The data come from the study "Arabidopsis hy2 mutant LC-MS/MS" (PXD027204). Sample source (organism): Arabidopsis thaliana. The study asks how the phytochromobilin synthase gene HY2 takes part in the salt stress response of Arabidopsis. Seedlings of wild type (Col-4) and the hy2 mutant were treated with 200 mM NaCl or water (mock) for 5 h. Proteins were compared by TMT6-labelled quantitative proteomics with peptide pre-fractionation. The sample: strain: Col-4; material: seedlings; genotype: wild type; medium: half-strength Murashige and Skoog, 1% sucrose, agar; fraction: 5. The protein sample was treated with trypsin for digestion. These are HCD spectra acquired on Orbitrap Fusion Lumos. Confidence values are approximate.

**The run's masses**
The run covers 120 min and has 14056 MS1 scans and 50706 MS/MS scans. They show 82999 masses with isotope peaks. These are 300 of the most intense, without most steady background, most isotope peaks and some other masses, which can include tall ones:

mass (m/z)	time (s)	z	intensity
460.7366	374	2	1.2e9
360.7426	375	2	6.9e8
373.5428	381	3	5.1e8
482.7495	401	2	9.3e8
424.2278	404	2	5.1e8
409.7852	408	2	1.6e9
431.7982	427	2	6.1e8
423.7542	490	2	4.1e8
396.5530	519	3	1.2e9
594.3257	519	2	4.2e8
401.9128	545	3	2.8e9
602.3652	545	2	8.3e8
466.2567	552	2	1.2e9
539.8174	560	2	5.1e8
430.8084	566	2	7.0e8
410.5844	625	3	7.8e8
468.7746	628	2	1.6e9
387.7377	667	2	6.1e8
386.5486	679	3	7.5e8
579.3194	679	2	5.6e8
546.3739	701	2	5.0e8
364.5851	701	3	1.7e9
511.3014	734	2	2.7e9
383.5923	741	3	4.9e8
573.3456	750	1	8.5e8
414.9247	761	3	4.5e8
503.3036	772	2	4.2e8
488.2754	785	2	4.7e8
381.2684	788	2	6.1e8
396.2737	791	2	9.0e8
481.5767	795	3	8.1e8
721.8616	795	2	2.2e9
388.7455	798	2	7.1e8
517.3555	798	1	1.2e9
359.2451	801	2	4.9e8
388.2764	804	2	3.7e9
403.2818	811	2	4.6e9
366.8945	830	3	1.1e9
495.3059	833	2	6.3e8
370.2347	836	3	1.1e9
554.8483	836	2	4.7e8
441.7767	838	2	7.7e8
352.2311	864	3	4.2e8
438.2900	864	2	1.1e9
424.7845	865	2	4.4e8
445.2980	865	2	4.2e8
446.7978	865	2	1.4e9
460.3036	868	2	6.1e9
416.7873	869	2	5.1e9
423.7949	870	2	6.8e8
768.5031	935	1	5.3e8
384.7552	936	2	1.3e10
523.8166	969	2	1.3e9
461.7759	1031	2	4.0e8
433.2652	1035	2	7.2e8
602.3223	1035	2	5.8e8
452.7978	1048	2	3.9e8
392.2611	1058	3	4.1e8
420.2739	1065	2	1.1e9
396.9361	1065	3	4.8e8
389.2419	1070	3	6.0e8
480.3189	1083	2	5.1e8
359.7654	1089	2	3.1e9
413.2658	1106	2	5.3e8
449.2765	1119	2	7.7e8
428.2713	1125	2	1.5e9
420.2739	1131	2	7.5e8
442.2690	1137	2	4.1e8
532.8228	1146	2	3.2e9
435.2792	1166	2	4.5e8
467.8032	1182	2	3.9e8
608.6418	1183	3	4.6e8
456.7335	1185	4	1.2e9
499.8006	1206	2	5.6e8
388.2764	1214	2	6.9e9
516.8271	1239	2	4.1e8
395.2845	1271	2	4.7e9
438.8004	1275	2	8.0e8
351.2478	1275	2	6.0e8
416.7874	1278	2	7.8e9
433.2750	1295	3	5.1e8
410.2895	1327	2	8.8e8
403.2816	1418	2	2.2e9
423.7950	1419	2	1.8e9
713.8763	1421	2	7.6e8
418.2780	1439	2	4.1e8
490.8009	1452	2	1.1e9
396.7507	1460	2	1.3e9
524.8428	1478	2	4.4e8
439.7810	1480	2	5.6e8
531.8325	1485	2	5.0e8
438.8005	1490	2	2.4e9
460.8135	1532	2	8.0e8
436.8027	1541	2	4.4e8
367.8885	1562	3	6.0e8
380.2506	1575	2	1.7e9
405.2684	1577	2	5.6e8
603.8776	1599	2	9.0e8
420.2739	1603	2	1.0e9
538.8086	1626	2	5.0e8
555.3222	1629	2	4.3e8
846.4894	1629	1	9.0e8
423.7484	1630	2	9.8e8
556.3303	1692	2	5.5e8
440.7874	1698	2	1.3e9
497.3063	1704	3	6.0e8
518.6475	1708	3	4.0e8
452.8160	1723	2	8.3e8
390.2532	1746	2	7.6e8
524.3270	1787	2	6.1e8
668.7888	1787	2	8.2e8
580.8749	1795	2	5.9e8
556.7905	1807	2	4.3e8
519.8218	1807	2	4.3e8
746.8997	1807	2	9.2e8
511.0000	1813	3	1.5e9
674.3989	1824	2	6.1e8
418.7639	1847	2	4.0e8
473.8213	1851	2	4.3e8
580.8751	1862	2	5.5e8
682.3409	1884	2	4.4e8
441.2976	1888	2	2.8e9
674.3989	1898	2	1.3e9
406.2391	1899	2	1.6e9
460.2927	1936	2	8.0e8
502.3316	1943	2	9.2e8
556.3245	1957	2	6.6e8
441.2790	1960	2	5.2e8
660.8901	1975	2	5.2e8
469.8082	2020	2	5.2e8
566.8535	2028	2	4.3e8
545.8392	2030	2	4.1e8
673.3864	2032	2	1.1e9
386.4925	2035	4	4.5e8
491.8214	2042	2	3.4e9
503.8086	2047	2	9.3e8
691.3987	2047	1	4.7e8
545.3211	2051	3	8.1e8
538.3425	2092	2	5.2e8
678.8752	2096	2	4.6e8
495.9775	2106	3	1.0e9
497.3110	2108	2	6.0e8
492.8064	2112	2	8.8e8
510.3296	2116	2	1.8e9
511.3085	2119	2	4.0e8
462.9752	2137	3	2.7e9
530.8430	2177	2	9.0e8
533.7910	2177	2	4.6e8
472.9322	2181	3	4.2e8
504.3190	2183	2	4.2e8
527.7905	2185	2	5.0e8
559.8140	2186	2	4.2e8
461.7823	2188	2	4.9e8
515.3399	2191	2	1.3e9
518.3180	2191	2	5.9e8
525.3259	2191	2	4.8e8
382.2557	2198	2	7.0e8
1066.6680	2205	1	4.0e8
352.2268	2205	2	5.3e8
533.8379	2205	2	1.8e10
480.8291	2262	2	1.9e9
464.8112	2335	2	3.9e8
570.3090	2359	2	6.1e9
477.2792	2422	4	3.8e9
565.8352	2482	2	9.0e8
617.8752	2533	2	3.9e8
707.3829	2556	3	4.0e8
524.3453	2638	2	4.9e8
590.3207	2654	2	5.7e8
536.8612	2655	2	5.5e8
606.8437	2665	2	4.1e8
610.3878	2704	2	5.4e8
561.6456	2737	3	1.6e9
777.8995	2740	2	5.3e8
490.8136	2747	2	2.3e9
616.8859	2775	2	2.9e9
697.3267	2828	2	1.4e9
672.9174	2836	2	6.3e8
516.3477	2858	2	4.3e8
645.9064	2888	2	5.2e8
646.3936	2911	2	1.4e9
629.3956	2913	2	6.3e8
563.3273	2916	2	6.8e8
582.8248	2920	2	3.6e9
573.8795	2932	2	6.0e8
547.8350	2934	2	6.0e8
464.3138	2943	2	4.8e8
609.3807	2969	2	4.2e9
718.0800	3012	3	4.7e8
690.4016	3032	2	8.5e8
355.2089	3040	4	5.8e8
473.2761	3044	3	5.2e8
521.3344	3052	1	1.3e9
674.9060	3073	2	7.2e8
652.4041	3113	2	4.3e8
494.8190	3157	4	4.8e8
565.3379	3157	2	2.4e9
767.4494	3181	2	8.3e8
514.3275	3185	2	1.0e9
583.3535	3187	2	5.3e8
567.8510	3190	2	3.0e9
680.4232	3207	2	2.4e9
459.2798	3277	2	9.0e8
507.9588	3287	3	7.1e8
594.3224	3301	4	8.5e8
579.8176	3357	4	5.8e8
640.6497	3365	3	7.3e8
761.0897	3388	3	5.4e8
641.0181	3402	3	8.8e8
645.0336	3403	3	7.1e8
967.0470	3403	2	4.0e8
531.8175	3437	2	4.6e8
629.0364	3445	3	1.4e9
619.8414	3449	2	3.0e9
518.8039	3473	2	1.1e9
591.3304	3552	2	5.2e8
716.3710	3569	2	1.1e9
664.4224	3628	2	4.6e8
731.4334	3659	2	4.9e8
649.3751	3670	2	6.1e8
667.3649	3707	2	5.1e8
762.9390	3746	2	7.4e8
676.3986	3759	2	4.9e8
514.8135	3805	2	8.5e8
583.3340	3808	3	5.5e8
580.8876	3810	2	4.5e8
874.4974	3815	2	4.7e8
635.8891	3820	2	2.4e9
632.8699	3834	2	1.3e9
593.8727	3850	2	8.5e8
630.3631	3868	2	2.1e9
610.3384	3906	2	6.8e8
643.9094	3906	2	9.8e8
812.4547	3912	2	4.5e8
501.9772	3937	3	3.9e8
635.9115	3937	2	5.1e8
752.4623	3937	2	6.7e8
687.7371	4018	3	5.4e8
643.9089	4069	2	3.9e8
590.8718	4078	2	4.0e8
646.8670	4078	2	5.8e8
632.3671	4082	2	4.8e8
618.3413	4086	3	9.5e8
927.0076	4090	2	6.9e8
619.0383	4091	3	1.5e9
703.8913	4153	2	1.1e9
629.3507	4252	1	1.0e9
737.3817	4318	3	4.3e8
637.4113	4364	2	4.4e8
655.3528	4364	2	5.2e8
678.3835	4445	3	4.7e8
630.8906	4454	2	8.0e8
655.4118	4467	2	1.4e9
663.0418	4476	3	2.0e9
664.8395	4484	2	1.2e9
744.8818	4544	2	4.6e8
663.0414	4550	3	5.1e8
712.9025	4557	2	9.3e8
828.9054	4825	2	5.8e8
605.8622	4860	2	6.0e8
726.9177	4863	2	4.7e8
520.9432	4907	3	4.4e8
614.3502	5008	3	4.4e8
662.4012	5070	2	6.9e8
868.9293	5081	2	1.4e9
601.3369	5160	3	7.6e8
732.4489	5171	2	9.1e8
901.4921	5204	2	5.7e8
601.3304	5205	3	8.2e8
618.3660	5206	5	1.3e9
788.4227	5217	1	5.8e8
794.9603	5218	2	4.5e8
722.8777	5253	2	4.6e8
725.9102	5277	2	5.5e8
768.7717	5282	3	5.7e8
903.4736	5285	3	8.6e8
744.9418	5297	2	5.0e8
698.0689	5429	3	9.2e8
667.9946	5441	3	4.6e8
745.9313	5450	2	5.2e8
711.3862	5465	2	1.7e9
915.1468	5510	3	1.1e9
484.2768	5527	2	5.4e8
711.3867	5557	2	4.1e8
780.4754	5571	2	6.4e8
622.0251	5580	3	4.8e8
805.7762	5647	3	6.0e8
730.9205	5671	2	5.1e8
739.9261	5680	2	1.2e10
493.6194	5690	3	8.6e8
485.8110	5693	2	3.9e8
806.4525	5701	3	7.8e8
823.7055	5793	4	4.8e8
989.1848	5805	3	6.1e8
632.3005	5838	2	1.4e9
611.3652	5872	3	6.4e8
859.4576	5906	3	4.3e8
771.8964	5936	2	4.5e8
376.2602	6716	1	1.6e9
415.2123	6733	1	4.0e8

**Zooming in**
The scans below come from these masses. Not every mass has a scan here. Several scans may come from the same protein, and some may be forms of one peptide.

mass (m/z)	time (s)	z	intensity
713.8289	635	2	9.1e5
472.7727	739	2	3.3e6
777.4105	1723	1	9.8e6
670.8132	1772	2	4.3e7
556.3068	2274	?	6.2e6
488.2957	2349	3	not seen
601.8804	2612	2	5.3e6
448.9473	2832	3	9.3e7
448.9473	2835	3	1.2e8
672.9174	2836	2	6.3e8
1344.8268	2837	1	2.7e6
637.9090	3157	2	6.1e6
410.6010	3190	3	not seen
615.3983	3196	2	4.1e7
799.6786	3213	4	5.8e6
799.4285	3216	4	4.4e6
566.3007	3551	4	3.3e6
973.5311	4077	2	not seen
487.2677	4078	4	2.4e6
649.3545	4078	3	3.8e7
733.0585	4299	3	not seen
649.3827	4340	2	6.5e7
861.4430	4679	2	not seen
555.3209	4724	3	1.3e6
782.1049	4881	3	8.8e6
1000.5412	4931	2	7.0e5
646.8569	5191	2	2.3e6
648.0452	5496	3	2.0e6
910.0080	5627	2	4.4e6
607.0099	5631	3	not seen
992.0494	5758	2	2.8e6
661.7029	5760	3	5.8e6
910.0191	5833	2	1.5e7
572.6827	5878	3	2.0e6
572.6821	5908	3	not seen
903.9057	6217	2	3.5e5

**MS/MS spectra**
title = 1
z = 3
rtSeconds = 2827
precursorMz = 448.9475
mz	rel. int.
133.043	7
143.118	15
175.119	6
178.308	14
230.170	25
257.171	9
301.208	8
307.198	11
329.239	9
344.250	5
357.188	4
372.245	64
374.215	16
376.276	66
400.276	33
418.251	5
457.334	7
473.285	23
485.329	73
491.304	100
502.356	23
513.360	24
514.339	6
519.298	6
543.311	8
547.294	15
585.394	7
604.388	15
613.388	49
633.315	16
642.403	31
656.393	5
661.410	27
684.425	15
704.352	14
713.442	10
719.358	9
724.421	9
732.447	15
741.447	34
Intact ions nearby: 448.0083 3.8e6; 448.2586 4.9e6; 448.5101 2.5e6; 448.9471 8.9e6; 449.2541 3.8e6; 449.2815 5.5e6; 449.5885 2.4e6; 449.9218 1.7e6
Assigned peaks: 230.170 = whole tag | 301.208 = b1 | 344.250 = a2 | 372.245 = b2 | 376.276 = y1 | 457.334 = a3 | 485.329 = b3 | 491.304 = y2 | 585.394 = a4 | 604.388 = y3 | 613.388 = b4 | 661.410 = y4 | 684.425 = b5 | 724.421 = b6-NH3 | 732.447 = y5 | 741.447 = b6
Likeliest peptide: (+229.16)-AALQAGIDK(+229.16) (near certain)
Likely also present: (+229.16)-VALEAC(+57.02)VQAR (3+, m/z 449.25): 175.119 = y1 | 374.215 = y3 | 400.276 = b2 | 473.285 = y4 | 513.360 = b3 | 633.315 = y5 | 642.403 = b4 | 704.352 = y6 | 713.442 = b5

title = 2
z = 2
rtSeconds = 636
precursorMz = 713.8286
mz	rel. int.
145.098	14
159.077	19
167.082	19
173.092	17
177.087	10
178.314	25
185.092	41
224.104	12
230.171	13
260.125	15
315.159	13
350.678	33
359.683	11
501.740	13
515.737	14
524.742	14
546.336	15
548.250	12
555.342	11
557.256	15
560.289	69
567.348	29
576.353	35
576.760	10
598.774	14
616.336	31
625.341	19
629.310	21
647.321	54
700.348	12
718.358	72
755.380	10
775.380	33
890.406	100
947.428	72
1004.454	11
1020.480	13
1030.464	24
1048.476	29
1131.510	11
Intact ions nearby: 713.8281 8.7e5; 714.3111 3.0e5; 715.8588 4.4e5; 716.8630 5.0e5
Assigned peaks: 145.098 = int. TA-CO | 159.077 = y2-H2O | 173.092 = int. TA | 177.087 = y2 | 230.171 = whole tag | 260.125 = y3-H2O | 560.289 = b3 | 629.310 = b4-H2O | 647.321 = b4 | 700.348 = b5-H2O | 718.358 = b5 | 775.380 = b6 | 890.406 = b7 | 947.428 = b8 | 1020.480 = a9 | 1030.464 = b9-H2O | 1048.476 = b9 | 1131.510 = b10-H2O
Likeliest peptide: (+229.16)-TNDSAGDGTTTAS (near certain)

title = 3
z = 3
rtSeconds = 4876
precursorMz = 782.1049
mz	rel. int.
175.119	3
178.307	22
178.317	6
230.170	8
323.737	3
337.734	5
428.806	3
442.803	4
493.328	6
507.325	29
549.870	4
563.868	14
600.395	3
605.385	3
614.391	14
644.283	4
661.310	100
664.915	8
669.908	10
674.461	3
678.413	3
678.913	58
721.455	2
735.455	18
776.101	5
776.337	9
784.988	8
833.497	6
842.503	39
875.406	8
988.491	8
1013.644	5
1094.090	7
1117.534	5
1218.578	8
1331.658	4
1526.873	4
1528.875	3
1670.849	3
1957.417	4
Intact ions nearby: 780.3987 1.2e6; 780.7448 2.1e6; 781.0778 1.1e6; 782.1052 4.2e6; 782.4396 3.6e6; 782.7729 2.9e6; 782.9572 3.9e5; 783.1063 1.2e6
Assigned peaks: 175.119 = y1 | 230.170 = whole tag | 337.734 = b2²⁺ | 442.803 = b4²⁺ | 507.325 = b5²⁺ | 563.868 = b6²⁺ | 605.385 = b7-H2O²⁺ | 614.391 = b7²⁺ | 644.283 = y5-NH3 | 661.310 = y5 | 669.908 = b8-H2O²⁺ | 674.461 = b2 | 678.913 = b8²⁺ | 735.455 = b9²⁺ | 776.101 = parent-H2O³⁺ | 776.337 = y6 | 784.988 = b10²⁺ | 833.497 = b11-H2O²⁺ | 842.503 = b11²⁺ | 875.406 = y7 | 988.491 = y8 | 1013.644 = b5 | 1117.534 = y9 | 1218.578 = y10 | 1331.658 = y11 | 1670.849 = y14
Likeliest peptide: (+229.16)-SK(+229.16)PLELTEIVDPTQC(+57.02)R (near certain)

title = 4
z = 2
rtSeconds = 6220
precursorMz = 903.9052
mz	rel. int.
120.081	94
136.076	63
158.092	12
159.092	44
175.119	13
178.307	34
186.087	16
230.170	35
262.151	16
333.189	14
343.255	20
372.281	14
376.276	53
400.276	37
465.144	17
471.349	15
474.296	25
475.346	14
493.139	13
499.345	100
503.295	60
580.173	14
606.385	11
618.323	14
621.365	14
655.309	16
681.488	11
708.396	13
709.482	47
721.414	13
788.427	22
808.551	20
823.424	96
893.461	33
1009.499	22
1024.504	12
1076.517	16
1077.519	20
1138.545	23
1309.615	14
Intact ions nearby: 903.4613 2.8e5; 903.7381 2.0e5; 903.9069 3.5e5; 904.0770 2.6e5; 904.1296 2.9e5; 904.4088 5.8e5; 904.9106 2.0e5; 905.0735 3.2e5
Assigned peaks: 120.081 = Imm-F | 136.076 = Imm-Y | 159.092 = Imm-W | 230.170 = whole tag | 343.255 = b1 | 474.296 = b2 | 621.365 = b3 | 708.396 = b4 | 823.424 = b5 | 1009.499 = b6 | 1138.545 = b7 | 1309.615 = b9
Likeliest peptide: (+229.16)-IMFSDWENGYNAM (near certain)

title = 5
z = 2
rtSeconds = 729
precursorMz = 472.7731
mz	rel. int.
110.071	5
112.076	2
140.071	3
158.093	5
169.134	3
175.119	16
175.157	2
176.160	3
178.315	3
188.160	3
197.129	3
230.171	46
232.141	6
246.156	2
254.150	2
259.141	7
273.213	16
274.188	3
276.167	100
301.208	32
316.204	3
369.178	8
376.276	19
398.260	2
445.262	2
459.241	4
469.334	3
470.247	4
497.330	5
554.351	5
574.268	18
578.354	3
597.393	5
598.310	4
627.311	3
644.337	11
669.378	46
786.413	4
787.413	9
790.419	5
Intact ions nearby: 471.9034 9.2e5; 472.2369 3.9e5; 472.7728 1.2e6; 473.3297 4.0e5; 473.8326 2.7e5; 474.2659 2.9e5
Assigned peaks: 158.093 = y1-NH3 | 169.134 = int. PV-CO | 175.119 = y1 | 197.129 = int. PV | 230.171 = whole tag | 254.150 = int. PVG | 259.141 = y2-NH3 | 273.213 = a1 | 276.167 = y2 | 301.208 = b1 | 369.178 = int. PVGD | 398.260 = b2 | 469.334 = a3 | 497.330 = b3 | 554.351 = b4 | 627.311 = y6-NH3 | 644.337 = y6 | 669.378 = b5
Likeliest peptide: (+229.16)-APVGDTR (near certain)
Likely also present: (+229.16)-GGDDLEQSHAR (3+, m/z 471.90): 246.156 = y2 | 459.241 = b3 | 470.247 = y4 | 574.268 = b4 | 598.310 = y5

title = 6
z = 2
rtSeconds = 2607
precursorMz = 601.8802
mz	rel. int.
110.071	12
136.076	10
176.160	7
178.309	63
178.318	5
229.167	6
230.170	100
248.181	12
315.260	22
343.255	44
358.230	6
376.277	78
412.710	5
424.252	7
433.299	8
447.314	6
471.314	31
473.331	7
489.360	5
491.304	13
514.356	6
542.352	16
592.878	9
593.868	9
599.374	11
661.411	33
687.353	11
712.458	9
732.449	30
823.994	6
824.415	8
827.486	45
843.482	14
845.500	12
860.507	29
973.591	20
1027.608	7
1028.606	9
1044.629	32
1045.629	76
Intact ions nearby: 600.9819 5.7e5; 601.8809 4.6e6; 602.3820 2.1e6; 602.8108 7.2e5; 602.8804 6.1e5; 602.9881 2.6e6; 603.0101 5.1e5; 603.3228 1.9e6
Compared with scan 1, this peptide measures about 142.07 Da lighter. Recurring here: that scan's y1, y2, y4 and y5. Moved by the same mass: that scan's b3 to 343.255 (b1 here), b4 to 471.314 (b2 here), b5 to 542.352 (b3 here), b6 to 599.374 (b4 here).
Assigned peaks: 230.170 = whole tag | 315.260 = a1 | 343.255 = b1 | 376.277 = y1 | 471.314 = b2 | 491.304 = y2 | 514.356 = a3 | 542.352 = b3 | 592.878 = parent-H2O²⁺ | 599.374 = b4 | 661.411 = y4 | 712.458 = b5 | 732.449 = y5 | 827.486 = b6 | 843.482 = y6-NH3 | 860.507 = y6
Likeliest peptide: (+229.16)-LQAGIDK(+229.16) (near certain)

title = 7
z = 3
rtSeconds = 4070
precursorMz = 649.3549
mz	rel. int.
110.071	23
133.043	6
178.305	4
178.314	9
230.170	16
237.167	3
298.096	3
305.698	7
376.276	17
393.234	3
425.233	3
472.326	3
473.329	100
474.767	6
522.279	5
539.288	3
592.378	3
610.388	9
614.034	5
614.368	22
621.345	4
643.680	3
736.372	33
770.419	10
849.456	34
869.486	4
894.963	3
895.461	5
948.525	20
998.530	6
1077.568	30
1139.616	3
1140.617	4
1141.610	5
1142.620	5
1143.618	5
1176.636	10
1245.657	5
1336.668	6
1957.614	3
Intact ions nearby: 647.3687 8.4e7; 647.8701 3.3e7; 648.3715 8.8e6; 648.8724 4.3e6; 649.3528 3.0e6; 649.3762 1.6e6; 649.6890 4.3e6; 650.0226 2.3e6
Assigned peaks: 110.071 = Imm-H | 133.043 = Imm-C(cam) | 230.170 = whole tag | 237.167 = y2²⁺ | 298.096 = int. C(+57.02)H | 305.698 = y3²⁺ | 376.276 = y1 | 393.234 = b1 | 473.329 = y2 | 522.279 = b2 | 592.378 = y3-H2O | 610.388 = y3 | 621.345 = b3 | 643.680 = parent-NH3³⁺ | 736.372 = b4 | 770.419 = y4 | 849.456 = b5 | 869.486 = y5 | 948.525 = b6 | 998.530 = y6 | 1077.568 = b7 | 1176.636 = b8 | 1336.668 = b9
Likeliest peptide: (+229.16)-YEVDLVEVC(+57.02)HPK(+229.16) (near certain)

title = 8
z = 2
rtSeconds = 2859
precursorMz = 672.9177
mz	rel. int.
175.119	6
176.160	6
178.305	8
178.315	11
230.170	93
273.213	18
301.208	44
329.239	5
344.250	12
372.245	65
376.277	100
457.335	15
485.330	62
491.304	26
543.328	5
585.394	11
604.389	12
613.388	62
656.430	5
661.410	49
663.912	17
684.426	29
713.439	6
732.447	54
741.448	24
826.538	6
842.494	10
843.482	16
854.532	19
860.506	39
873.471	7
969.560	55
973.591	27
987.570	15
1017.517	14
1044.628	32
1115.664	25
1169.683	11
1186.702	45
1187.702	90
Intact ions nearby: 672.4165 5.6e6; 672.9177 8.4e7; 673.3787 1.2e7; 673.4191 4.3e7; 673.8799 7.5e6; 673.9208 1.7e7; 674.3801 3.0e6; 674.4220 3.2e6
The same neutral mass as scan 1, at another charge. Shared peaks include that scan's b4, b5, b6, y1, y2, y3, y4 and y5.
Assigned peaks: 230.170 = whole tag | 273.213 = a1 | 301.208 = b1 | 344.250 = a2 | 372.245 = b2 | 376.277 = y1 | 457.335 = a3 | 485.330 = b3 | 491.304 = y2 | 585.394 = a4 | 604.389 = y3 | 613.388 = b4 | 656.430 = a5 | 661.410 = y4 | 663.912 = parent-H2O²⁺ | 684.426 = b5 | 732.447 = y5 | 741.448 = b6 | 826.538 = a7 | 842.494 = y6-H2O | 843.482 = y6-NH3 | 854.532 = b7 | 860.506 = y6 | 969.560 = b8 | 973.591 = y7 | 1044.628 = y8
Likeliest peptide: (+229.16)-AALQAGIDK(+229.16) (near certain)

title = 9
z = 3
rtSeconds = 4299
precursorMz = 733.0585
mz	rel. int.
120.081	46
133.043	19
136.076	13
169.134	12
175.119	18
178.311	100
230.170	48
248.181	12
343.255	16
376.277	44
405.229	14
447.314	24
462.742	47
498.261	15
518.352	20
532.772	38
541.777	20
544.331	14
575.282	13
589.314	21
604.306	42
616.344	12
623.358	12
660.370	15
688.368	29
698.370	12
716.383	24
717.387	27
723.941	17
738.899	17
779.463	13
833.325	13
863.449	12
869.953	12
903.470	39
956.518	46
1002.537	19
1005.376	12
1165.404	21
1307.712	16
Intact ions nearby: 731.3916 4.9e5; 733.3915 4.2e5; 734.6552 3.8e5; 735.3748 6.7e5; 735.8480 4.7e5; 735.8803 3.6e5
Assigned peaks: 175.119 = y1 | 230.170 = whole tag | 405.229 = b5²⁺ | 462.742 = b6²⁺ | 498.261 = b7²⁺ | 532.772 = b8-H2O²⁺ | 541.777 = b8²⁺ | 544.331 = b3 | 589.314 = b9-H2O²⁺ | 604.306 = y6 | 717.387 = y7 | 903.470 = y8 | 1002.537 = y9
Likeliest peptide: (+229.16)-SINHQDASLVWLPSSSAR (near certain)
Likely also present: (+229.16)-QC(+57.02)GLPTFC(+57.02)GDYGYC(+57.02)DR (3+, m/z 733.32): 575.282 = b3 | 688.368 = b4 | 833.325 = y6 | 1005.376 = y8 | 1165.404 = y9

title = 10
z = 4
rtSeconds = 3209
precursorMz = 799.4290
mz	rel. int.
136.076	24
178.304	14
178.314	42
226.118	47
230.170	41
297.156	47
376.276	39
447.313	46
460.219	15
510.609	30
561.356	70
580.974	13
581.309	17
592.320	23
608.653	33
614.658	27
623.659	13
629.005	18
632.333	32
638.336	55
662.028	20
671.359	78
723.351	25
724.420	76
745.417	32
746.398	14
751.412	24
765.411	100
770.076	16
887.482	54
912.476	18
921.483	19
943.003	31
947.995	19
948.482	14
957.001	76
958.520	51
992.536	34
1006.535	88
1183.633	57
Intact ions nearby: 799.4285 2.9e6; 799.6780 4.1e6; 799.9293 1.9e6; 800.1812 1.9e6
Assigned peaks: 136.076 = Imm-Y | 226.118 = int. PQ | 230.170 = whole tag | 297.156 = int. PQA | 376.276 = y1 | 447.313 = y2 | 460.219 = int. PQAY | 510.609 = b11³⁺ | 561.356 = y3 | 580.974 = b13³⁺ | 581.309 = b13³⁺+i | 592.320 = y8²⁺ | 614.658 = b14³⁺ | 638.336 = b15³⁺ | 671.359 = b16³⁺ | 723.351 = b5 | 724.420 = y4 | 746.398 = b18³⁺ | 765.411 = b11²⁺ | 770.076 = b19³⁺ | 887.482 = y5 | 912.476 = b14-H2O²⁺ | 921.483 = b14²⁺ | 947.995 = b15-H2O²⁺ | 948.482 = b15-NH3²⁺ | 957.001 = b15²⁺ | 958.520 = y6 | 1006.535 = b16²⁺ | 1183.633 = y8
Likeliest peptide: (+229.16)-YEGGSPAGSHK(+229.16)PNTAVPQAYYNAK(+229.16) (near certain)

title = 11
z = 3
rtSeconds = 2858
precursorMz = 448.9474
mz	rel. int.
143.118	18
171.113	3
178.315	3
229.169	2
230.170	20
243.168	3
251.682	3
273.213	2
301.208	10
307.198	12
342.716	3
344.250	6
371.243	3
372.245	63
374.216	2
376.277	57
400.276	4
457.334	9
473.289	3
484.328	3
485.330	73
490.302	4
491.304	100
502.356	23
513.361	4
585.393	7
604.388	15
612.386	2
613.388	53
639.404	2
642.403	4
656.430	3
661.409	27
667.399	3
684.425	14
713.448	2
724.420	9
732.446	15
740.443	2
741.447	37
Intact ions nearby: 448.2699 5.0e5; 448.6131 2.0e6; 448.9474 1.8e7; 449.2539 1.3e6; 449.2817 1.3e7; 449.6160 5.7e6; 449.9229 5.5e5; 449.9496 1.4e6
The same precursor as scan 1. The peaks in common include that scan's b4, b5, b6, y1, y2, y3, y4 and y5.
Assigned peaks: 143.118 = int. GI-CO | 171.113 = int. GI | 230.170 = whole tag | 273.213 = a1 | 301.208 = b1 | 344.250 = a2 | 372.245 = b2 | 376.277 = y1 | 457.334 = a3 | 473.289 = y2-H2O | 485.330 = b3 | 491.304 = y2 | 585.393 = a4 | 604.388 = y3 | 613.388 = b4 | 656.430 = a5 | 661.409 = y4 | 667.399 = b5-NH3 | 684.425 = b5 | 713.448 = a6 | 724.420 = b6-NH3 | 732.446 = y5 | 741.447 = b6
Likeliest peptide: (+229.16)-AALQAGIDK(+229.16) (near certain)

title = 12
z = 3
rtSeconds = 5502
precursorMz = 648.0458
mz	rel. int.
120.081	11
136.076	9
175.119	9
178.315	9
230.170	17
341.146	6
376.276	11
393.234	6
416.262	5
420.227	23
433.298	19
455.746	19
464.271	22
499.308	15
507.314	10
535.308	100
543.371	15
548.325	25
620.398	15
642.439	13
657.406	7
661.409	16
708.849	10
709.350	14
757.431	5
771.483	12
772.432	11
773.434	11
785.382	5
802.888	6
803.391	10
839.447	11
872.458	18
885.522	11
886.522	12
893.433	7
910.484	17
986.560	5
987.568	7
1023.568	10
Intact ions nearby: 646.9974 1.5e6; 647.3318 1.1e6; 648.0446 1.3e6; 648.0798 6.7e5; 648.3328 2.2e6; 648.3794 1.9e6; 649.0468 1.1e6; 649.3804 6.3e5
Assigned peaks: 175.119 = y1 | 230.170 = whole tag | 416.262 = y4 | 543.371 = b3 | 642.439 = b4 | 657.406 = y6 | 771.483 = b5 | 772.432 = y7 | 885.522 = b6 | 886.522 = b6+i | 986.560 = y9
Likeliest peptide: (+229.16)-SLLVENATIDQLGIAR (near certain)

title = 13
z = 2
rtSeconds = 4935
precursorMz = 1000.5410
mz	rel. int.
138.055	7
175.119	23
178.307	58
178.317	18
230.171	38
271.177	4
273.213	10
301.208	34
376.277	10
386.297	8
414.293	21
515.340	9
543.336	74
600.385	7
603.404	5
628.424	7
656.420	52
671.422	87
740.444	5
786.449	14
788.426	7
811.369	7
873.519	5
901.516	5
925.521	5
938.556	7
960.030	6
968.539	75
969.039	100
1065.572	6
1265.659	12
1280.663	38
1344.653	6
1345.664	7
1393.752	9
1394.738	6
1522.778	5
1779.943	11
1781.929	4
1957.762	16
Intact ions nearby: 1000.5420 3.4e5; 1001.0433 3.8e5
Assigned peaks: 175.119 = y1 | 230.171 = whole tag | 271.177 = y2-NH3 | 273.213 = a1 | 301.208 = b1 | 386.297 = a2 | 414.293 = b2 | 515.340 = a3 | 543.336 = b3 | 600.385 = y6 | 628.424 = a4 | 656.420 = b4 | 671.422 = y7 | 786.449 = y8 | 938.556 = b7 | 968.539 = parent-CH4SO²⁺ | 969.039 = parent-CH4SO²⁺+i | 1265.659 = b10-CH4SO | 1280.663 = y13-CH4SO | 1344.653 = y13 | 1345.664 = y13+i | 1393.752 = y14-CH4SO
Likeliest peptide: (+229.16)-AIELPNAM(+15.99)EN(+0.98)AGAALIR (near certain)

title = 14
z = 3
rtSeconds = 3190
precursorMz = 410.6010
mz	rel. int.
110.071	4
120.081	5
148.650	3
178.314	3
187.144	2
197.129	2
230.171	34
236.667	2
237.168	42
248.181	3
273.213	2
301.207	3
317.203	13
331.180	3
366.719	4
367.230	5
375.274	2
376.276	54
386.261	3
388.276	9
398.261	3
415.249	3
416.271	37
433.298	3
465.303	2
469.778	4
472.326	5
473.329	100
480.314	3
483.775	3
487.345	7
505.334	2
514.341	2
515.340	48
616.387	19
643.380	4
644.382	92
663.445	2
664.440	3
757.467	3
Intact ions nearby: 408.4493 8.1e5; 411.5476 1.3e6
Assigned peaks: 230.171 = whole tag | 237.168 = y2²⁺ | 317.203 = b1 | 376.276 = y1 | 388.276 = a2 | 398.261 = b2-H2O | 416.271 = b2 | 473.329 = y2 | 487.345 = a3 | 515.340 = b3 | 616.387 = a4 | 644.382 = b4 | 757.467 = b5
Likeliest peptide: (+229.16)-SVVEIPK(+229.16) (near certain)

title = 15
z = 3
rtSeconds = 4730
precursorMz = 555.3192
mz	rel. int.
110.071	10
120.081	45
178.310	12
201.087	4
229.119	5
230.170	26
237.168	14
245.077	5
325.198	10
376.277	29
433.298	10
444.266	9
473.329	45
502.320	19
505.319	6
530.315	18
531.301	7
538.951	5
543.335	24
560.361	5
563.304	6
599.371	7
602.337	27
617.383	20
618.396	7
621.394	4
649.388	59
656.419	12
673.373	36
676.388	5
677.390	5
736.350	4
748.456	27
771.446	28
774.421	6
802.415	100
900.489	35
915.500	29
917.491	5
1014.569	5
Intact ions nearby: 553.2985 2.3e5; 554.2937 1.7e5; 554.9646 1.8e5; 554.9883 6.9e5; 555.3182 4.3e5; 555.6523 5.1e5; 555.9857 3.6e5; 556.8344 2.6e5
Assigned peaks: 120.081 = Imm-F | 229.119 = int. LD | 230.170 = whole tag | 237.168 = y2²⁺ | 245.077 = int. DE | 376.277 = y1 | 444.266 = b2 | 473.329 = y2 | 543.335 = b3 | 560.361 = y3 | 599.371 = y4-H2O | 617.383 = y4 | 656.419 = b4 | 771.446 = b5 | 900.489 = b6
Likeliest peptide: (+229.16)-N(+0.98)VVLDEFGSPK(+229.16) (very likely)

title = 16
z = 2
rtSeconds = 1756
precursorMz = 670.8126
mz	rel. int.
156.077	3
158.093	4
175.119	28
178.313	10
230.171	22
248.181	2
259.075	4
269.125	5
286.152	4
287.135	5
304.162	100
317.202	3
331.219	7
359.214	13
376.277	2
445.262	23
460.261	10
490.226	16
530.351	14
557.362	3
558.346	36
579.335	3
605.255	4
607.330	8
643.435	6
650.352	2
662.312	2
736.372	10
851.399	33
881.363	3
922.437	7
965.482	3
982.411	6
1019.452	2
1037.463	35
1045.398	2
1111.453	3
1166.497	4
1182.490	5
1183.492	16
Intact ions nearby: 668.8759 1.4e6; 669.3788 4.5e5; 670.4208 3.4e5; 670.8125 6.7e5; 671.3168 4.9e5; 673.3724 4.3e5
Assigned peaks: 158.093 = y1-NH3 | 175.119 = y1 | 230.171 = whole tag | 286.152 = y2-H2O | 287.135 = y2-NH3 | 304.162 = y2 | 331.219 = a1 | 359.214 = b1 | 460.261 = b2 | 490.226 = y4 | 579.335 = a3 | 605.255 = y5 | 607.330 = b3 | 736.372 = b4 | 851.399 = b5 | 881.363 = y7 | 922.437 = b6 | 982.411 = y8 | 1019.452 = b7-H2O | 1037.463 = b7 | 1166.497 = b8
Likeliest peptide: (+229.16)-ETFEDADER (near certain)

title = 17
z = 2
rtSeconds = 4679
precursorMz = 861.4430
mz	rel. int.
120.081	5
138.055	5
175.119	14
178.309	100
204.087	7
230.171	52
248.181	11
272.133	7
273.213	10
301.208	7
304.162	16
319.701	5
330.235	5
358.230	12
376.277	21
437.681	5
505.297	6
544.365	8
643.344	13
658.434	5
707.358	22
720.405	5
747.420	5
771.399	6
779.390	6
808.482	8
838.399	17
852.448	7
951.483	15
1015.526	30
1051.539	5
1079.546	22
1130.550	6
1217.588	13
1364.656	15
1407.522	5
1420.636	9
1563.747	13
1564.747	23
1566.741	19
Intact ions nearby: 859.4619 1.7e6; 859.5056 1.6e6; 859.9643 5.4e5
Assigned peaks: 120.081 = Imm-F | 175.119 = y1 | 230.171 = whole tag | 304.162 = y2 | 330.235 = a1 | 358.230 = b1 | 505.297 = b2 | 643.344 = y5 | 707.358 = b4 | 771.399 = y6 | 838.399 = b5 | 951.483 = b6 | 1015.526 = y8 | 1079.546 = b7 | 1130.550 = y9 | 1217.588 = y10 | 1364.656 = y11
Likeliest peptide: (+229.16)-QFSDMIQPIEER (near certain)

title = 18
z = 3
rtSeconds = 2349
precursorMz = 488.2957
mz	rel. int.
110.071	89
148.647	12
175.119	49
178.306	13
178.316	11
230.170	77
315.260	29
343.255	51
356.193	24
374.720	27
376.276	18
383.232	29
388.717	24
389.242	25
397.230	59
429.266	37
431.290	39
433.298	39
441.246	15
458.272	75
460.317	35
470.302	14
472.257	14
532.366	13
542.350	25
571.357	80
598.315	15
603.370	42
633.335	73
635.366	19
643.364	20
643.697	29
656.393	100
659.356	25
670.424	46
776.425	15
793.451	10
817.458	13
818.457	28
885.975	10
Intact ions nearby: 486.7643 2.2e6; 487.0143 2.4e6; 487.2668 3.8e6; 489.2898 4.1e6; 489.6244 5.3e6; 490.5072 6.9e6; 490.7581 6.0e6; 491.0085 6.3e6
Assigned peaks: 110.071 = Imm-H | 175.119 = y1 | 230.170 = whole tag | 356.193 = int. QIN | 388.717 = b5-NH3²⁺ | 397.230 = b5²⁺ | 429.266 = b2 | 441.246 = y4-NH3 | 458.272 = y4 | 542.350 = b3 | 571.357 = y5 | 656.393 = b4 | 670.424 = y6 | 776.425 = b5-NH3 | 793.451 = b5
Likeliest peptide: (+229.16)-AQINHVLPVSR (near certain)

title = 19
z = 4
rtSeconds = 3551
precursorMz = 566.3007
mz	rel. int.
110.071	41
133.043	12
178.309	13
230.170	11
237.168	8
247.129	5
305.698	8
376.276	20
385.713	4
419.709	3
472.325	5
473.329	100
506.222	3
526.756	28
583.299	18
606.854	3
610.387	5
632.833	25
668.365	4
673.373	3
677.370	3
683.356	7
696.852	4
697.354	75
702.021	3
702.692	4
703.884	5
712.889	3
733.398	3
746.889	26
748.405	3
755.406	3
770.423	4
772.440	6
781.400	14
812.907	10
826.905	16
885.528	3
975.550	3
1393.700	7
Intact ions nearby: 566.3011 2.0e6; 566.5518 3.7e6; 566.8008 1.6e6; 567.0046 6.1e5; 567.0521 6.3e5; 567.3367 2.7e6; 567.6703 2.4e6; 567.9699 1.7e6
Relative to scan 7, this peptide measures about 316.13 Da heavier. Shared peaks include that scan's y1, y2, y2²⁺, y3, y3²⁺ and y4. Shifted by that mass: scan 7's b7 to 1393.700 (b9 here).
Assigned peaks: 110.071 = Imm-H | 133.043 = Imm-C(cam) | 230.170 = whole tag | 237.168 = y2²⁺ | 305.698 = y3²⁺ | 376.276 = y1 | 385.713 = y4²⁺ | 419.709 = b4²⁺ | 473.329 = y2 | 526.756 = b6²⁺ | 583.299 = b7²⁺ | 610.387 = y3 | 632.833 = b8²⁺ | 697.354 = b9²⁺ | 703.884 = y10-H2O²⁺ | 712.889 = y10²⁺ | 746.889 = b10²⁺ | 770.423 = y4 | 826.905 = b11²⁺ | 1393.700 = b9
Likeliest peptide: (+229.16)-C(+57.02)RYEVDLVEVC(+57.02)HPK(+229.16) (near certain)

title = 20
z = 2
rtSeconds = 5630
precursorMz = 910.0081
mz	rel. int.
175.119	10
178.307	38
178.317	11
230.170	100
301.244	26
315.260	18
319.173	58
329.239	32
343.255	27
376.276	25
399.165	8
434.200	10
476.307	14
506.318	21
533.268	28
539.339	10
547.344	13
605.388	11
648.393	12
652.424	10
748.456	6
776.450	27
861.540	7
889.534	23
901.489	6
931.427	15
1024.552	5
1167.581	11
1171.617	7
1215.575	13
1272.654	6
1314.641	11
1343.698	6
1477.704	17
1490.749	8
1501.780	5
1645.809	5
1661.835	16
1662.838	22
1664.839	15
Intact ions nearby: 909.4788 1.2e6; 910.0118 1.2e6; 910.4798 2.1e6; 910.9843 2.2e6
Assigned peaks: 230.170 = whole tag | 301.244 = a1 | 329.239 = b1 | 376.276 = y1 | 476.307 = b2 | 539.339 = y2 | 547.344 = b3 | 648.393 = b4 | 652.424 = y3 | 901.489 = parent-NH3²⁺ | 1024.552 = y6 | 1167.581 = b8 | 1171.617 = y7 | 1343.698 = y9
Likeliest peptide: (+229.16)-VFATFNEELYK(+229.16) (near certain)
Likely also present: (+229.16)-IYVGNLPWDVDSGR (2+, m/z 910.48): 175.119 = y1 | 319.173 = y3 | 434.200 = y4 | 506.318 = b2 | 533.268 = y5 | 605.388 = b3 | 776.450 = b5 | 889.534 = b6 | 931.427 = y8 | 1215.575 = y11 | 1314.641 = y12 | 1477.704 = y13 | 1501.780 = b11

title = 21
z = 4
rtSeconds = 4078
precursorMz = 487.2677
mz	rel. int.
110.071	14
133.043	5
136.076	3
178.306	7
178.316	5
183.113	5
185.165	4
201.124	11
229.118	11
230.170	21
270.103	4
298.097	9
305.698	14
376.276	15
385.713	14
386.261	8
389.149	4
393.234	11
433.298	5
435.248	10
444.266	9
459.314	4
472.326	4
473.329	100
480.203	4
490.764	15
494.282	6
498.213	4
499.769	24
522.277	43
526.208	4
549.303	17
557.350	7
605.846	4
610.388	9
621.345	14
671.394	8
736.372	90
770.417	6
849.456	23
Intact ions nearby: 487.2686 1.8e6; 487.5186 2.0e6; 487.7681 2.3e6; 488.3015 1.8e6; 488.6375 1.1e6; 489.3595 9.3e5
Same neutral mass as scan 7, in a different charge state and at about the same time. The peaks in common include scan 7's b3, b4, b5, y1, y2, y3, y3²⁺ and y4.
Assigned peaks: 110.071 = Imm-H | 133.043 = Imm-C(cam) | 136.076 = Imm-Y | 201.124 = int. EV-CO | 229.118 = int. EV | 230.170 = whole tag | 270.103 = int. C(+57.02)H-CO | 298.097 = int. C(+57.02)H | 305.698 = y3²⁺ | 376.276 = y1 | 385.713 = y4²⁺ | 389.149 = int. EVC(+57.02) | 393.234 = b1 | 435.248 = y5²⁺ | 473.329 = y2 | 490.764 = y6-H2O²⁺ | 494.282 = a2 | 499.769 = y6²⁺ | 522.277 = b2 | 526.208 = int. EVC(+57.02)H | 549.303 = y7²⁺ | 605.846 = y8²⁺ | 610.388 = y3 | 621.345 = b3 | 736.372 = b4 | 770.417 = y4 | 849.456 = b5
Likeliest peptide: (+229.16)-YEVDLVEVC(+57.02)HPK(+229.16) (near certain)

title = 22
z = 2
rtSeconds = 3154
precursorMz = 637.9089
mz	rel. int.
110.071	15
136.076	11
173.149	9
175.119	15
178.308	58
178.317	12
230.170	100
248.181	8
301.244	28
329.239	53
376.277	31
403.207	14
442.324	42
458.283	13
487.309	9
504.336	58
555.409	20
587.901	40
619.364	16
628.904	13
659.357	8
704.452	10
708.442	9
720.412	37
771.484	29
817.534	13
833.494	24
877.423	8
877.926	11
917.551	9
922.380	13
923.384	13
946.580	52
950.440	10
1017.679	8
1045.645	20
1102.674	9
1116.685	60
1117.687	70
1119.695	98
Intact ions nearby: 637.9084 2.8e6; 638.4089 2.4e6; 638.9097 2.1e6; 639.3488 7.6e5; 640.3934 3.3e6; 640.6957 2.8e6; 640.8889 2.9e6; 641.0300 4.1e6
Assigned peaks: 230.170 = whole tag | 301.244 = a1 | 329.239 = b1 | 376.277 = y1 | 442.324 = b2 | 487.309 = y2-NH3 | 504.336 = y2 | 555.409 = b3 | 619.364 = y3 | 628.904 = parent-H2O²⁺ | 720.412 = y4 | 771.484 = b5 | 833.494 = y5 | 946.580 = y6
Likeliest peptide: (+229.16)-VLITDQK(+229.16) (near certain)

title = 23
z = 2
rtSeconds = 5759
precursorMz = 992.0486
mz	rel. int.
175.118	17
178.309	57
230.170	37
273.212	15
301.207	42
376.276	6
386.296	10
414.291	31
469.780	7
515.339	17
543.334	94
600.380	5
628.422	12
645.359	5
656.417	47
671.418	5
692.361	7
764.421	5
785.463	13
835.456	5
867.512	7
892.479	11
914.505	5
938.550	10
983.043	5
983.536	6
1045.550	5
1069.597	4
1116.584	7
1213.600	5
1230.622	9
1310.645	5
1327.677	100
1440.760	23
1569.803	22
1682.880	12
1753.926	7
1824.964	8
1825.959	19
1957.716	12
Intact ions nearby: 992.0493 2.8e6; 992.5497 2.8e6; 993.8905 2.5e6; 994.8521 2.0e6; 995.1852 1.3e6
Against scan 13, the neutral mass is about 16.98 Da lighter. Recurring here: that scan's b1, b2, b3, b4, b7, y1, y6 and y7. Moved by the same mass: scan 13's y13 to 1327.677.
Assigned peaks: 175.118 = y1 | 230.170 = whole tag | 273.212 = a1 | 301.207 = b1 | 386.296 = a2 | 414.291 = b2 | 515.339 = a3 | 543.334 = b3 | 600.380 = y6 | 628.422 = a4 | 656.417 = b4 | 671.418 = y7 | 785.463 = y8 | 867.512 = b6 | 914.505 = y9 | 938.550 = b7 | 983.043 = parent-H2O²⁺ | 983.536 = parent-NH3²⁺ | 1045.550 = y10 | 1069.597 = b8 | 1116.584 = y11 | 1213.600 = y12-NH3 | 1230.622 = y12 | 1310.645 = y13-NH3 | 1327.677 = y13 | 1569.803 = y15 | 1682.880 = y16
Likeliest peptide: (+229.16)-AIELPNAMENAGAALIR (near certain)

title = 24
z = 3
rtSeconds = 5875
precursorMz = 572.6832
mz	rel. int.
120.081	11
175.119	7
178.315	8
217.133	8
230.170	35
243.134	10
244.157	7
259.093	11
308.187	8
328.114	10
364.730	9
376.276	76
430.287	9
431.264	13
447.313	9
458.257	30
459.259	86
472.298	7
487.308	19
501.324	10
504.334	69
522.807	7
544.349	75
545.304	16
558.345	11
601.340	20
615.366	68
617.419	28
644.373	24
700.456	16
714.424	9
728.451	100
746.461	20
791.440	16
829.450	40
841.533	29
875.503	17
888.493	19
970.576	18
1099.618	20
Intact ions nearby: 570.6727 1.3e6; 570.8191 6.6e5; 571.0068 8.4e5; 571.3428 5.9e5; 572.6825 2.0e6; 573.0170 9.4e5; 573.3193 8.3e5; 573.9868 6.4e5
Assigned peaks: 230.170 = whole tag | 243.134 = int. IE | 244.157 = y2-NH3²⁺ | 259.093 = int. EE | 364.730 = y4-H2O²⁺ | 376.276 = y1 | 430.287 = b2 | 487.308 = y2-NH3 | 504.334 = y2 | 558.345 = b3 | 615.366 = b4 | 617.419 = y3 | 700.456 = a5 | 728.451 = b5 | 746.461 = y4 | 841.533 = b6 | 875.503 = y5 | 970.576 = b7 | 1099.618 = b8
Likeliest peptide: (+229.16)-TVQGLIEELQK(+229.16) (near certain)

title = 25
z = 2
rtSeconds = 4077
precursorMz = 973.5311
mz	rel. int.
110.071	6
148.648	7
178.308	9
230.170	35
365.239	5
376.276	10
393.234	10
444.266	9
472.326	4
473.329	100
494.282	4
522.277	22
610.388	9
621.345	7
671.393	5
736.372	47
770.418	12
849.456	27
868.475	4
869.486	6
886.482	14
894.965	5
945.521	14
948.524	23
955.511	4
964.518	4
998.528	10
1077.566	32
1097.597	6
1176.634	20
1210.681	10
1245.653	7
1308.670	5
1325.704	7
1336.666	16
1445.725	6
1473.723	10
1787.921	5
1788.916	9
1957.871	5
The same neutral mass as scan 7, at another charge and at about the same time. Shared peaks include scan 7's b8, b9, y1, y2, y3, y4, y5 and y6.
Assigned peaks: 110.071 = Imm-H | 230.170 = whole tag | 365.239 = a1 | 376.276 = y1 | 393.234 = b1 | 473.329 = y2 | 494.282 = a2 | 522.277 = b2 | 610.388 = y3 | 621.345 = b3 | 736.372 = b4 | 770.418 = y4 | 849.456 = b5 | 869.486 = y5 | 948.524 = b6 | 964.518 = parent-H2O²⁺ | 998.528 = y6 | 1077.566 = b7 | 1097.597 = y7 | 1176.634 = b8 | 1210.681 = y8 | 1308.670 = a9 | 1325.704 = y9 | 1336.666 = b9 | 1445.725 = a10 | 1473.723 = b10
Likeliest peptide: (+229.16)-YEVDLVEVC(+57.02)HPK(+229.16) (near certain)

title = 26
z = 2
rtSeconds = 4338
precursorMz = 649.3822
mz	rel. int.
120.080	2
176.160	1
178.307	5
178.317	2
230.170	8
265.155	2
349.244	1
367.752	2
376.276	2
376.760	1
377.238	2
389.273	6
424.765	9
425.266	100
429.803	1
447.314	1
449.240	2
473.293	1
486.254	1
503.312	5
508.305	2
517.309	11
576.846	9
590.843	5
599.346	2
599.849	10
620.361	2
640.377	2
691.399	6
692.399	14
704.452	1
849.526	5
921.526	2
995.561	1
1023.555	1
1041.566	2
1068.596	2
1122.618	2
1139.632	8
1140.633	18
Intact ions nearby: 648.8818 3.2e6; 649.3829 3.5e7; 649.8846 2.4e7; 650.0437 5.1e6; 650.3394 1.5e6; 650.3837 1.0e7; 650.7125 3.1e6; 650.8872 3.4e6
Assigned peaks: 120.080 = Imm-F | 230.170 = whole tag | 265.155 = y2 | 349.244 = a1 | 377.238 = b1 | 449.240 = y4 | 508.305 = b5-H2O²⁺ | 517.309 = b5²⁺ | 590.843 = b6²⁺ | 640.377 = parent-H2O²⁺ | 849.526 = b3 | 921.526 = y6
Likeliest peptide: (+229.16)-FK(+229.16)DPSFV (very likely)

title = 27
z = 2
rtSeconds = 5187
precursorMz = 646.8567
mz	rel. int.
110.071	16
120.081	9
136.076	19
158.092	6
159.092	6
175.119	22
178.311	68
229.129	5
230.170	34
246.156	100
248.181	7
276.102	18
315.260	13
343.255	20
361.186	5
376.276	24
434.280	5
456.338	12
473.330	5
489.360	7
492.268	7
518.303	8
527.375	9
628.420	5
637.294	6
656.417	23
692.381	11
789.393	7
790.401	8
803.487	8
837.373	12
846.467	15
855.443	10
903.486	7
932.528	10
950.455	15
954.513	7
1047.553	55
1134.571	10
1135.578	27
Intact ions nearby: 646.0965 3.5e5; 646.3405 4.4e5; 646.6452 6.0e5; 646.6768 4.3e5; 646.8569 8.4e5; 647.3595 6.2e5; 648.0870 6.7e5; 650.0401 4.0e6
Assigned peaks: 120.081 = Imm-F | 158.092 = y1-NH3 | 175.119 = y1 | 229.129 = y2-NH3 | 230.170 = whole tag | 246.156 = y2 | 315.260 = a1 | 343.255 = b1 | 361.186 = y3 | 456.338 = b2 | 527.375 = b3 | 628.420 = a4 | 637.294 = y5 | 656.417 = b4 | 803.487 = b5 | 837.373 = y7 | 932.528 = b6 | 950.455 = y8 | 1047.553 = b7
Likeliest peptide: (+229.16)-LLAEFEN(+0.98)AR (near certain)

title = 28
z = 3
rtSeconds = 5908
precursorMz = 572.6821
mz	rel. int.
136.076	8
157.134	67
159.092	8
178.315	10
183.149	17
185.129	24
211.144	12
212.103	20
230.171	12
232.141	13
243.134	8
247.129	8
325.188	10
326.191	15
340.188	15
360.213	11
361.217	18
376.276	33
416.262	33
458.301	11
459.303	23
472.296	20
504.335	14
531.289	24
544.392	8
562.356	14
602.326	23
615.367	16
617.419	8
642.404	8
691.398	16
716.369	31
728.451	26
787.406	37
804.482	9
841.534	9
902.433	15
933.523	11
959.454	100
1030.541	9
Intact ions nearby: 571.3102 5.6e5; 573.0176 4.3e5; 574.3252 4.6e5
Same precursor as scan 24. Shared peaks include scan 24's b4, b5, b6, y1, y2 and y3.
Assigned peaks: 230.171 = whole tag | 376.276 = y1 | 504.335 = y2 | 615.367 = b4 | 617.419 = y3 | 728.451 = b5 | 841.534 = b6
Likeliest peptide: (+229.16)-TVQGLIEELQK(+229.16) (very likely)

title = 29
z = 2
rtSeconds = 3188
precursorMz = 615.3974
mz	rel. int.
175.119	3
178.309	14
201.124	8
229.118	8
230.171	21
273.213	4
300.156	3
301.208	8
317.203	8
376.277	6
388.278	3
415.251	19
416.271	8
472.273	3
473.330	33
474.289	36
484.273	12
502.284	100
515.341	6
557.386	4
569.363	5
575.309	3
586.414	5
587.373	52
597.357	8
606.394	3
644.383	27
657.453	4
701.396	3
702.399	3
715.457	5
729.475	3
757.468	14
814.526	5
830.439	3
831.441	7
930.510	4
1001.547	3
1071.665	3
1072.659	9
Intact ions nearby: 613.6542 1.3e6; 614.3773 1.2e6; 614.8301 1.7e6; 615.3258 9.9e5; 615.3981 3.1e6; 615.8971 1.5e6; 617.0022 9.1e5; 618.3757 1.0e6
The same neutral mass as scan 14, at another charge and at about the same time. The peaks in common include scan 14's b1, b2, b3, b4, b5, y1 and y2.
Assigned peaks: 230.171 = whole tag | 317.203 = b1 | 376.277 = y1 | 388.278 = a2 | 416.271 = b2 | 473.330 = y2 | 515.341 = b3 | 586.414 = y3 | 606.394 = parent-H2O²⁺ | 644.383 = b4 | 715.457 = y4 | 729.475 = a5 | 757.468 = b5 | 814.526 = y5
Likeliest peptide: (+229.16)-SVVEIPK(+229.16) (near certain)

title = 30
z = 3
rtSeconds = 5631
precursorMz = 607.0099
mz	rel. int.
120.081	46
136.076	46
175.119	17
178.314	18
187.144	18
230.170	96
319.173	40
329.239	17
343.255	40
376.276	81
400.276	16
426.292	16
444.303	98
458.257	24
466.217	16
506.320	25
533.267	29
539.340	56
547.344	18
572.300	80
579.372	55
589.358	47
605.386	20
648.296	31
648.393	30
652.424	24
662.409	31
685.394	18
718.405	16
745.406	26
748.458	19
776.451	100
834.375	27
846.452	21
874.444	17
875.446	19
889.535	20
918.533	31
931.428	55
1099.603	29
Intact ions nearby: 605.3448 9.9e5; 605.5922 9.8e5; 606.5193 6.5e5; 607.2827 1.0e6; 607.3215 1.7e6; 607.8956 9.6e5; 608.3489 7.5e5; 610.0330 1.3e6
The same neutral mass as scan 20, at another charge and at about the same time. Shared peaks include that scan's b1, b3, b4, y1, y2 and y3.
Assigned peaks: 120.081 = Imm-F | 136.076 = Imm-Y | 230.170 = whole tag | 329.239 = b1 | 376.276 = y1 | 539.340 = y2 | 547.344 = b3 | 648.393 = b4 | 652.424 = y3
Likeliest peptide: (+229.16)-VFATFNEELYK(+229.16) (near certain)
Likely also present: (+229.16)-IYVGNLPWDVDSGR (3+, m/z 607.32): 175.119 = y1 | 319.173 = y3 | 506.320 = b2 | 533.267 = y5 | 605.386 = b3 | 648.296 = y6 | 662.409 = b4 | 776.451 = b5 | 834.375 = y7 | 889.535 = b6 | 931.428 = y8

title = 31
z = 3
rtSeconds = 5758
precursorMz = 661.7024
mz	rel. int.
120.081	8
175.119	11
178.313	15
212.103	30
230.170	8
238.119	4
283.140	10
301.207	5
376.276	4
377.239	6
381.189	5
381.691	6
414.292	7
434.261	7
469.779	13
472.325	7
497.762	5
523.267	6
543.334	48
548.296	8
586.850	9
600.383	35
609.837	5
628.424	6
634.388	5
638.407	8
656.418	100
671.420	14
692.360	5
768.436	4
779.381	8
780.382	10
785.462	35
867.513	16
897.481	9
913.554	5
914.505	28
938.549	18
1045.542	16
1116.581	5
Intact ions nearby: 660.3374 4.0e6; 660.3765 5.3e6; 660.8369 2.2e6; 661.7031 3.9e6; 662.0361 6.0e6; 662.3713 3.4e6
The same neutral mass as scan 23, at another charge and at about the same time. Shared peaks include scan 23's b7, y1, y6, y7, y8, y9, y10 and y11.
Assigned peaks: 175.119 = y1 | 212.103 = int. PN | 230.170 = whole tag | 283.140 = int. PNA | 301.207 = b1 | 414.292 = b2 | 472.325 = y4 | 543.334 = b3 | 600.383 = y6 | 628.424 = a4 | 638.407 = b4-H2O | 656.418 = b4 | 671.420 = y7 | 768.436 = y8-NH3 | 785.462 = y8 | 867.513 = b6 | 897.481 = y9-NH3 | 914.505 = y9 | 938.549 = b7 | 1045.542 = y10 | 1116.581 = y11
Likeliest peptide: (+229.16)-AIELPNAMENAGAALIR (near certain)

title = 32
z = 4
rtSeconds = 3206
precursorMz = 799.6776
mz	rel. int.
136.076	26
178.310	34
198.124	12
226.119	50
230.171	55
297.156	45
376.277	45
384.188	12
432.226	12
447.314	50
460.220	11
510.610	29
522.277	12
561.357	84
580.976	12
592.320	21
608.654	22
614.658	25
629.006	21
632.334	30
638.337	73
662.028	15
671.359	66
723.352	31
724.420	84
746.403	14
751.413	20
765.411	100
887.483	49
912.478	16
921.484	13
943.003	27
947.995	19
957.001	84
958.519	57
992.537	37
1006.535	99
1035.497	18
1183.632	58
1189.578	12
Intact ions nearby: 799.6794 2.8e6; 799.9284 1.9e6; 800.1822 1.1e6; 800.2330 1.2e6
Assigned peaks: 136.076 = Imm-Y | 198.124 = int. PQ-CO | 226.119 = int. PQ | 230.171 = whole tag | 297.156 = int. PQA | 376.277 = y1 | 384.188 = int. PNTA | 447.314 = y2 | 460.220 = int. PQAY | 510.610 = b11³⁺ | 522.277 = b2 | 561.357 = y3 | 580.976 = b13³⁺ | 592.320 = y8²⁺ | 614.658 = b14³⁺ | 638.337 = b15³⁺ | 671.359 = b16³⁺ | 723.352 = b5 | 724.420 = y4 | 746.403 = b18³⁺ | 765.411 = b11²⁺ | 887.483 = y5 | 912.478 = b14-H2O²⁺ | 921.484 = b14²⁺ | 947.995 = b15-H2O²⁺ | 957.001 = b15²⁺ | 958.519 = y6 | 1006.535 = b16²⁺ | 1035.497 = b9 | 1183.632 = y8
Likeliest peptide: (+229.16)-YEGGSPAGSHK(+229.16)PNTAVPQAYYNAK(+229.16) picked at isotope +1 (near certain)

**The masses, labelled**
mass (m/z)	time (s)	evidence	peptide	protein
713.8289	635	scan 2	(+229.16)-TNDSAGDGTTTAS	CPN60A1
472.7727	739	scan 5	(+229.16)-APVGDTR	TPR2
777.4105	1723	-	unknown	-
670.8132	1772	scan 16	(+229.16)-ETFEDADER	CPN60A1
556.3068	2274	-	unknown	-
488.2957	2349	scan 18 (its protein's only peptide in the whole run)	(+229.16)-AQINHVLPVSR	Dentin sialophosphoprotein-like protein (Q9FGR1) (rests on one peptide)
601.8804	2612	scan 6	(+229.16)-LQAGIDK(+229.16)	CPN60A1 (or a close relative)
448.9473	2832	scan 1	(+229.16)-AALQAGIDK(+229.16)	CPN60A1
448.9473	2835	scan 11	(+229.16)-AALQAGIDK(+229.16)	CPN60A1
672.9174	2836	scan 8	(+229.16)-AALQAGIDK(+229.16)	CPN60A1
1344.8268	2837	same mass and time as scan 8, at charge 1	(+229.16)-AALQAGIDK(+229.16)	CPN60A1
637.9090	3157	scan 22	(+229.16)-VLITDQK(+229.16)	CPN60A1
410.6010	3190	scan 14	(+229.16)-SVVEIPK(+229.16)	tryptophan synthase (A0A178UFQ0)
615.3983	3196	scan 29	(+229.16)-SVVEIPK(+229.16)	tryptophan synthase (A0A178UFQ0)
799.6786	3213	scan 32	(+229.16)-YEGGSPAGSHK(+229.16)PNTAVPQAYYNAK(+229.16) picked at isotope +1	tryptophan synthase (A0A178UFQ0)
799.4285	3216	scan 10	(+229.16)-YEGGSPAGSHK(+229.16)PNTAVPQAYYNAK(+229.16)	tryptophan synthase (A0A178UFQ0)
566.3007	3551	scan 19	(+229.16)-C(+57.02)RYEVDLVEVC(+57.02)HPK(+229.16)	F19P19.12
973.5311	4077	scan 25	(+229.16)-YEVDLVEVC(+57.02)HPK(+229.16)	F19P19.12
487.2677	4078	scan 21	(+229.16)-YEVDLVEVC(+57.02)HPK(+229.16)	F19P19.12
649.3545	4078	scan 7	(+229.16)-YEVDLVEVC(+57.02)HPK(+229.16)	F19P19.12
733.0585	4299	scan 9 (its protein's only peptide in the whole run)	(+229.16)-SINHQDASLVWLPSSSAR	CYP76C1 (rests on one peptide)
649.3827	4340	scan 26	(+229.16)-FK(+229.16)DPSFV	F19P19.12
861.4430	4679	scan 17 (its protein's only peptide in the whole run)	(+229.16)-QFSDMIQPIEER	COAD (rests on one peptide)
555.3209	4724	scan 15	(+229.16)-N(+0.98)VVLDEFGSPK(+229.16)	CPN60A1
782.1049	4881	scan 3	(+229.16)-SK(+229.16)PLELTEIVDPTQC(+57.02)R	TPR2
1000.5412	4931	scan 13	(+229.16)-AIELPNAM(+15.99)EN(+0.98)AGAALIR	CPN60A1
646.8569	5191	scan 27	(+229.16)-LLAEFEN(+0.98)AR	CPN60A1
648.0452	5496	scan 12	(+229.16)-SLLVENATIDQLGIAR	CPN60A1
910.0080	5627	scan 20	(+229.16)-VFATFNEELYK(+229.16)	TPR2
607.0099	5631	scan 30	(+229.16)-VFATFNEELYK(+229.16)	TPR2
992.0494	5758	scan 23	(+229.16)-AIELPNAMENAGAALIR	CPN60A1
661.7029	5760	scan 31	(+229.16)-AIELPNAMENAGAALIR	CPN60A1
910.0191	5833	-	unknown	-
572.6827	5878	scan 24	(+229.16)-TVQGLIEELQK(+229.16)	CPN60A1
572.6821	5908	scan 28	(+229.16)-TVQGLIEELQK(+229.16)	CPN60A1
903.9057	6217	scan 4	(+229.16)-IMFSDWENGYNAM	CPN60A1

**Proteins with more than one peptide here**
- Scans 1, 2, 4, 6, 8, 11, 12, 13, 15, 16, 22, 23, 24, 27, 28 and 31: 11 peptides of Chaperonin 60 subunit alpha 1, chloroplastic (CPN60A1, P21238). These scans cover residues 59-67, 82-92, 103-119, 125-137, 167-177, 255-270, 350-365, 475-483 and 515-527 of its 586 residues. 1 of the peptides could also come from a close relative.
- Scans 3, 5, 20 and 30: 3 peptides of Topless-related protein 2 (TPR2, Q9LRZ0). These scans cover residues 103-113, 739-754 and 962-968 of its 1131 residues.
- Scans 7, 19, 21, 25 and 26: 3 peptides of F19P19.12 protein (F19P19.12, P93818). These scans cover residues 311-324 and 447-453 of its 453 residues.
- Scans 10, 14, 29 and 32: 2 peptides of tryptophan synthase (AXX17_At5g35860, A0A178UFQ0). These scans cover residues 63-69 and 156-179 of its 506 residues.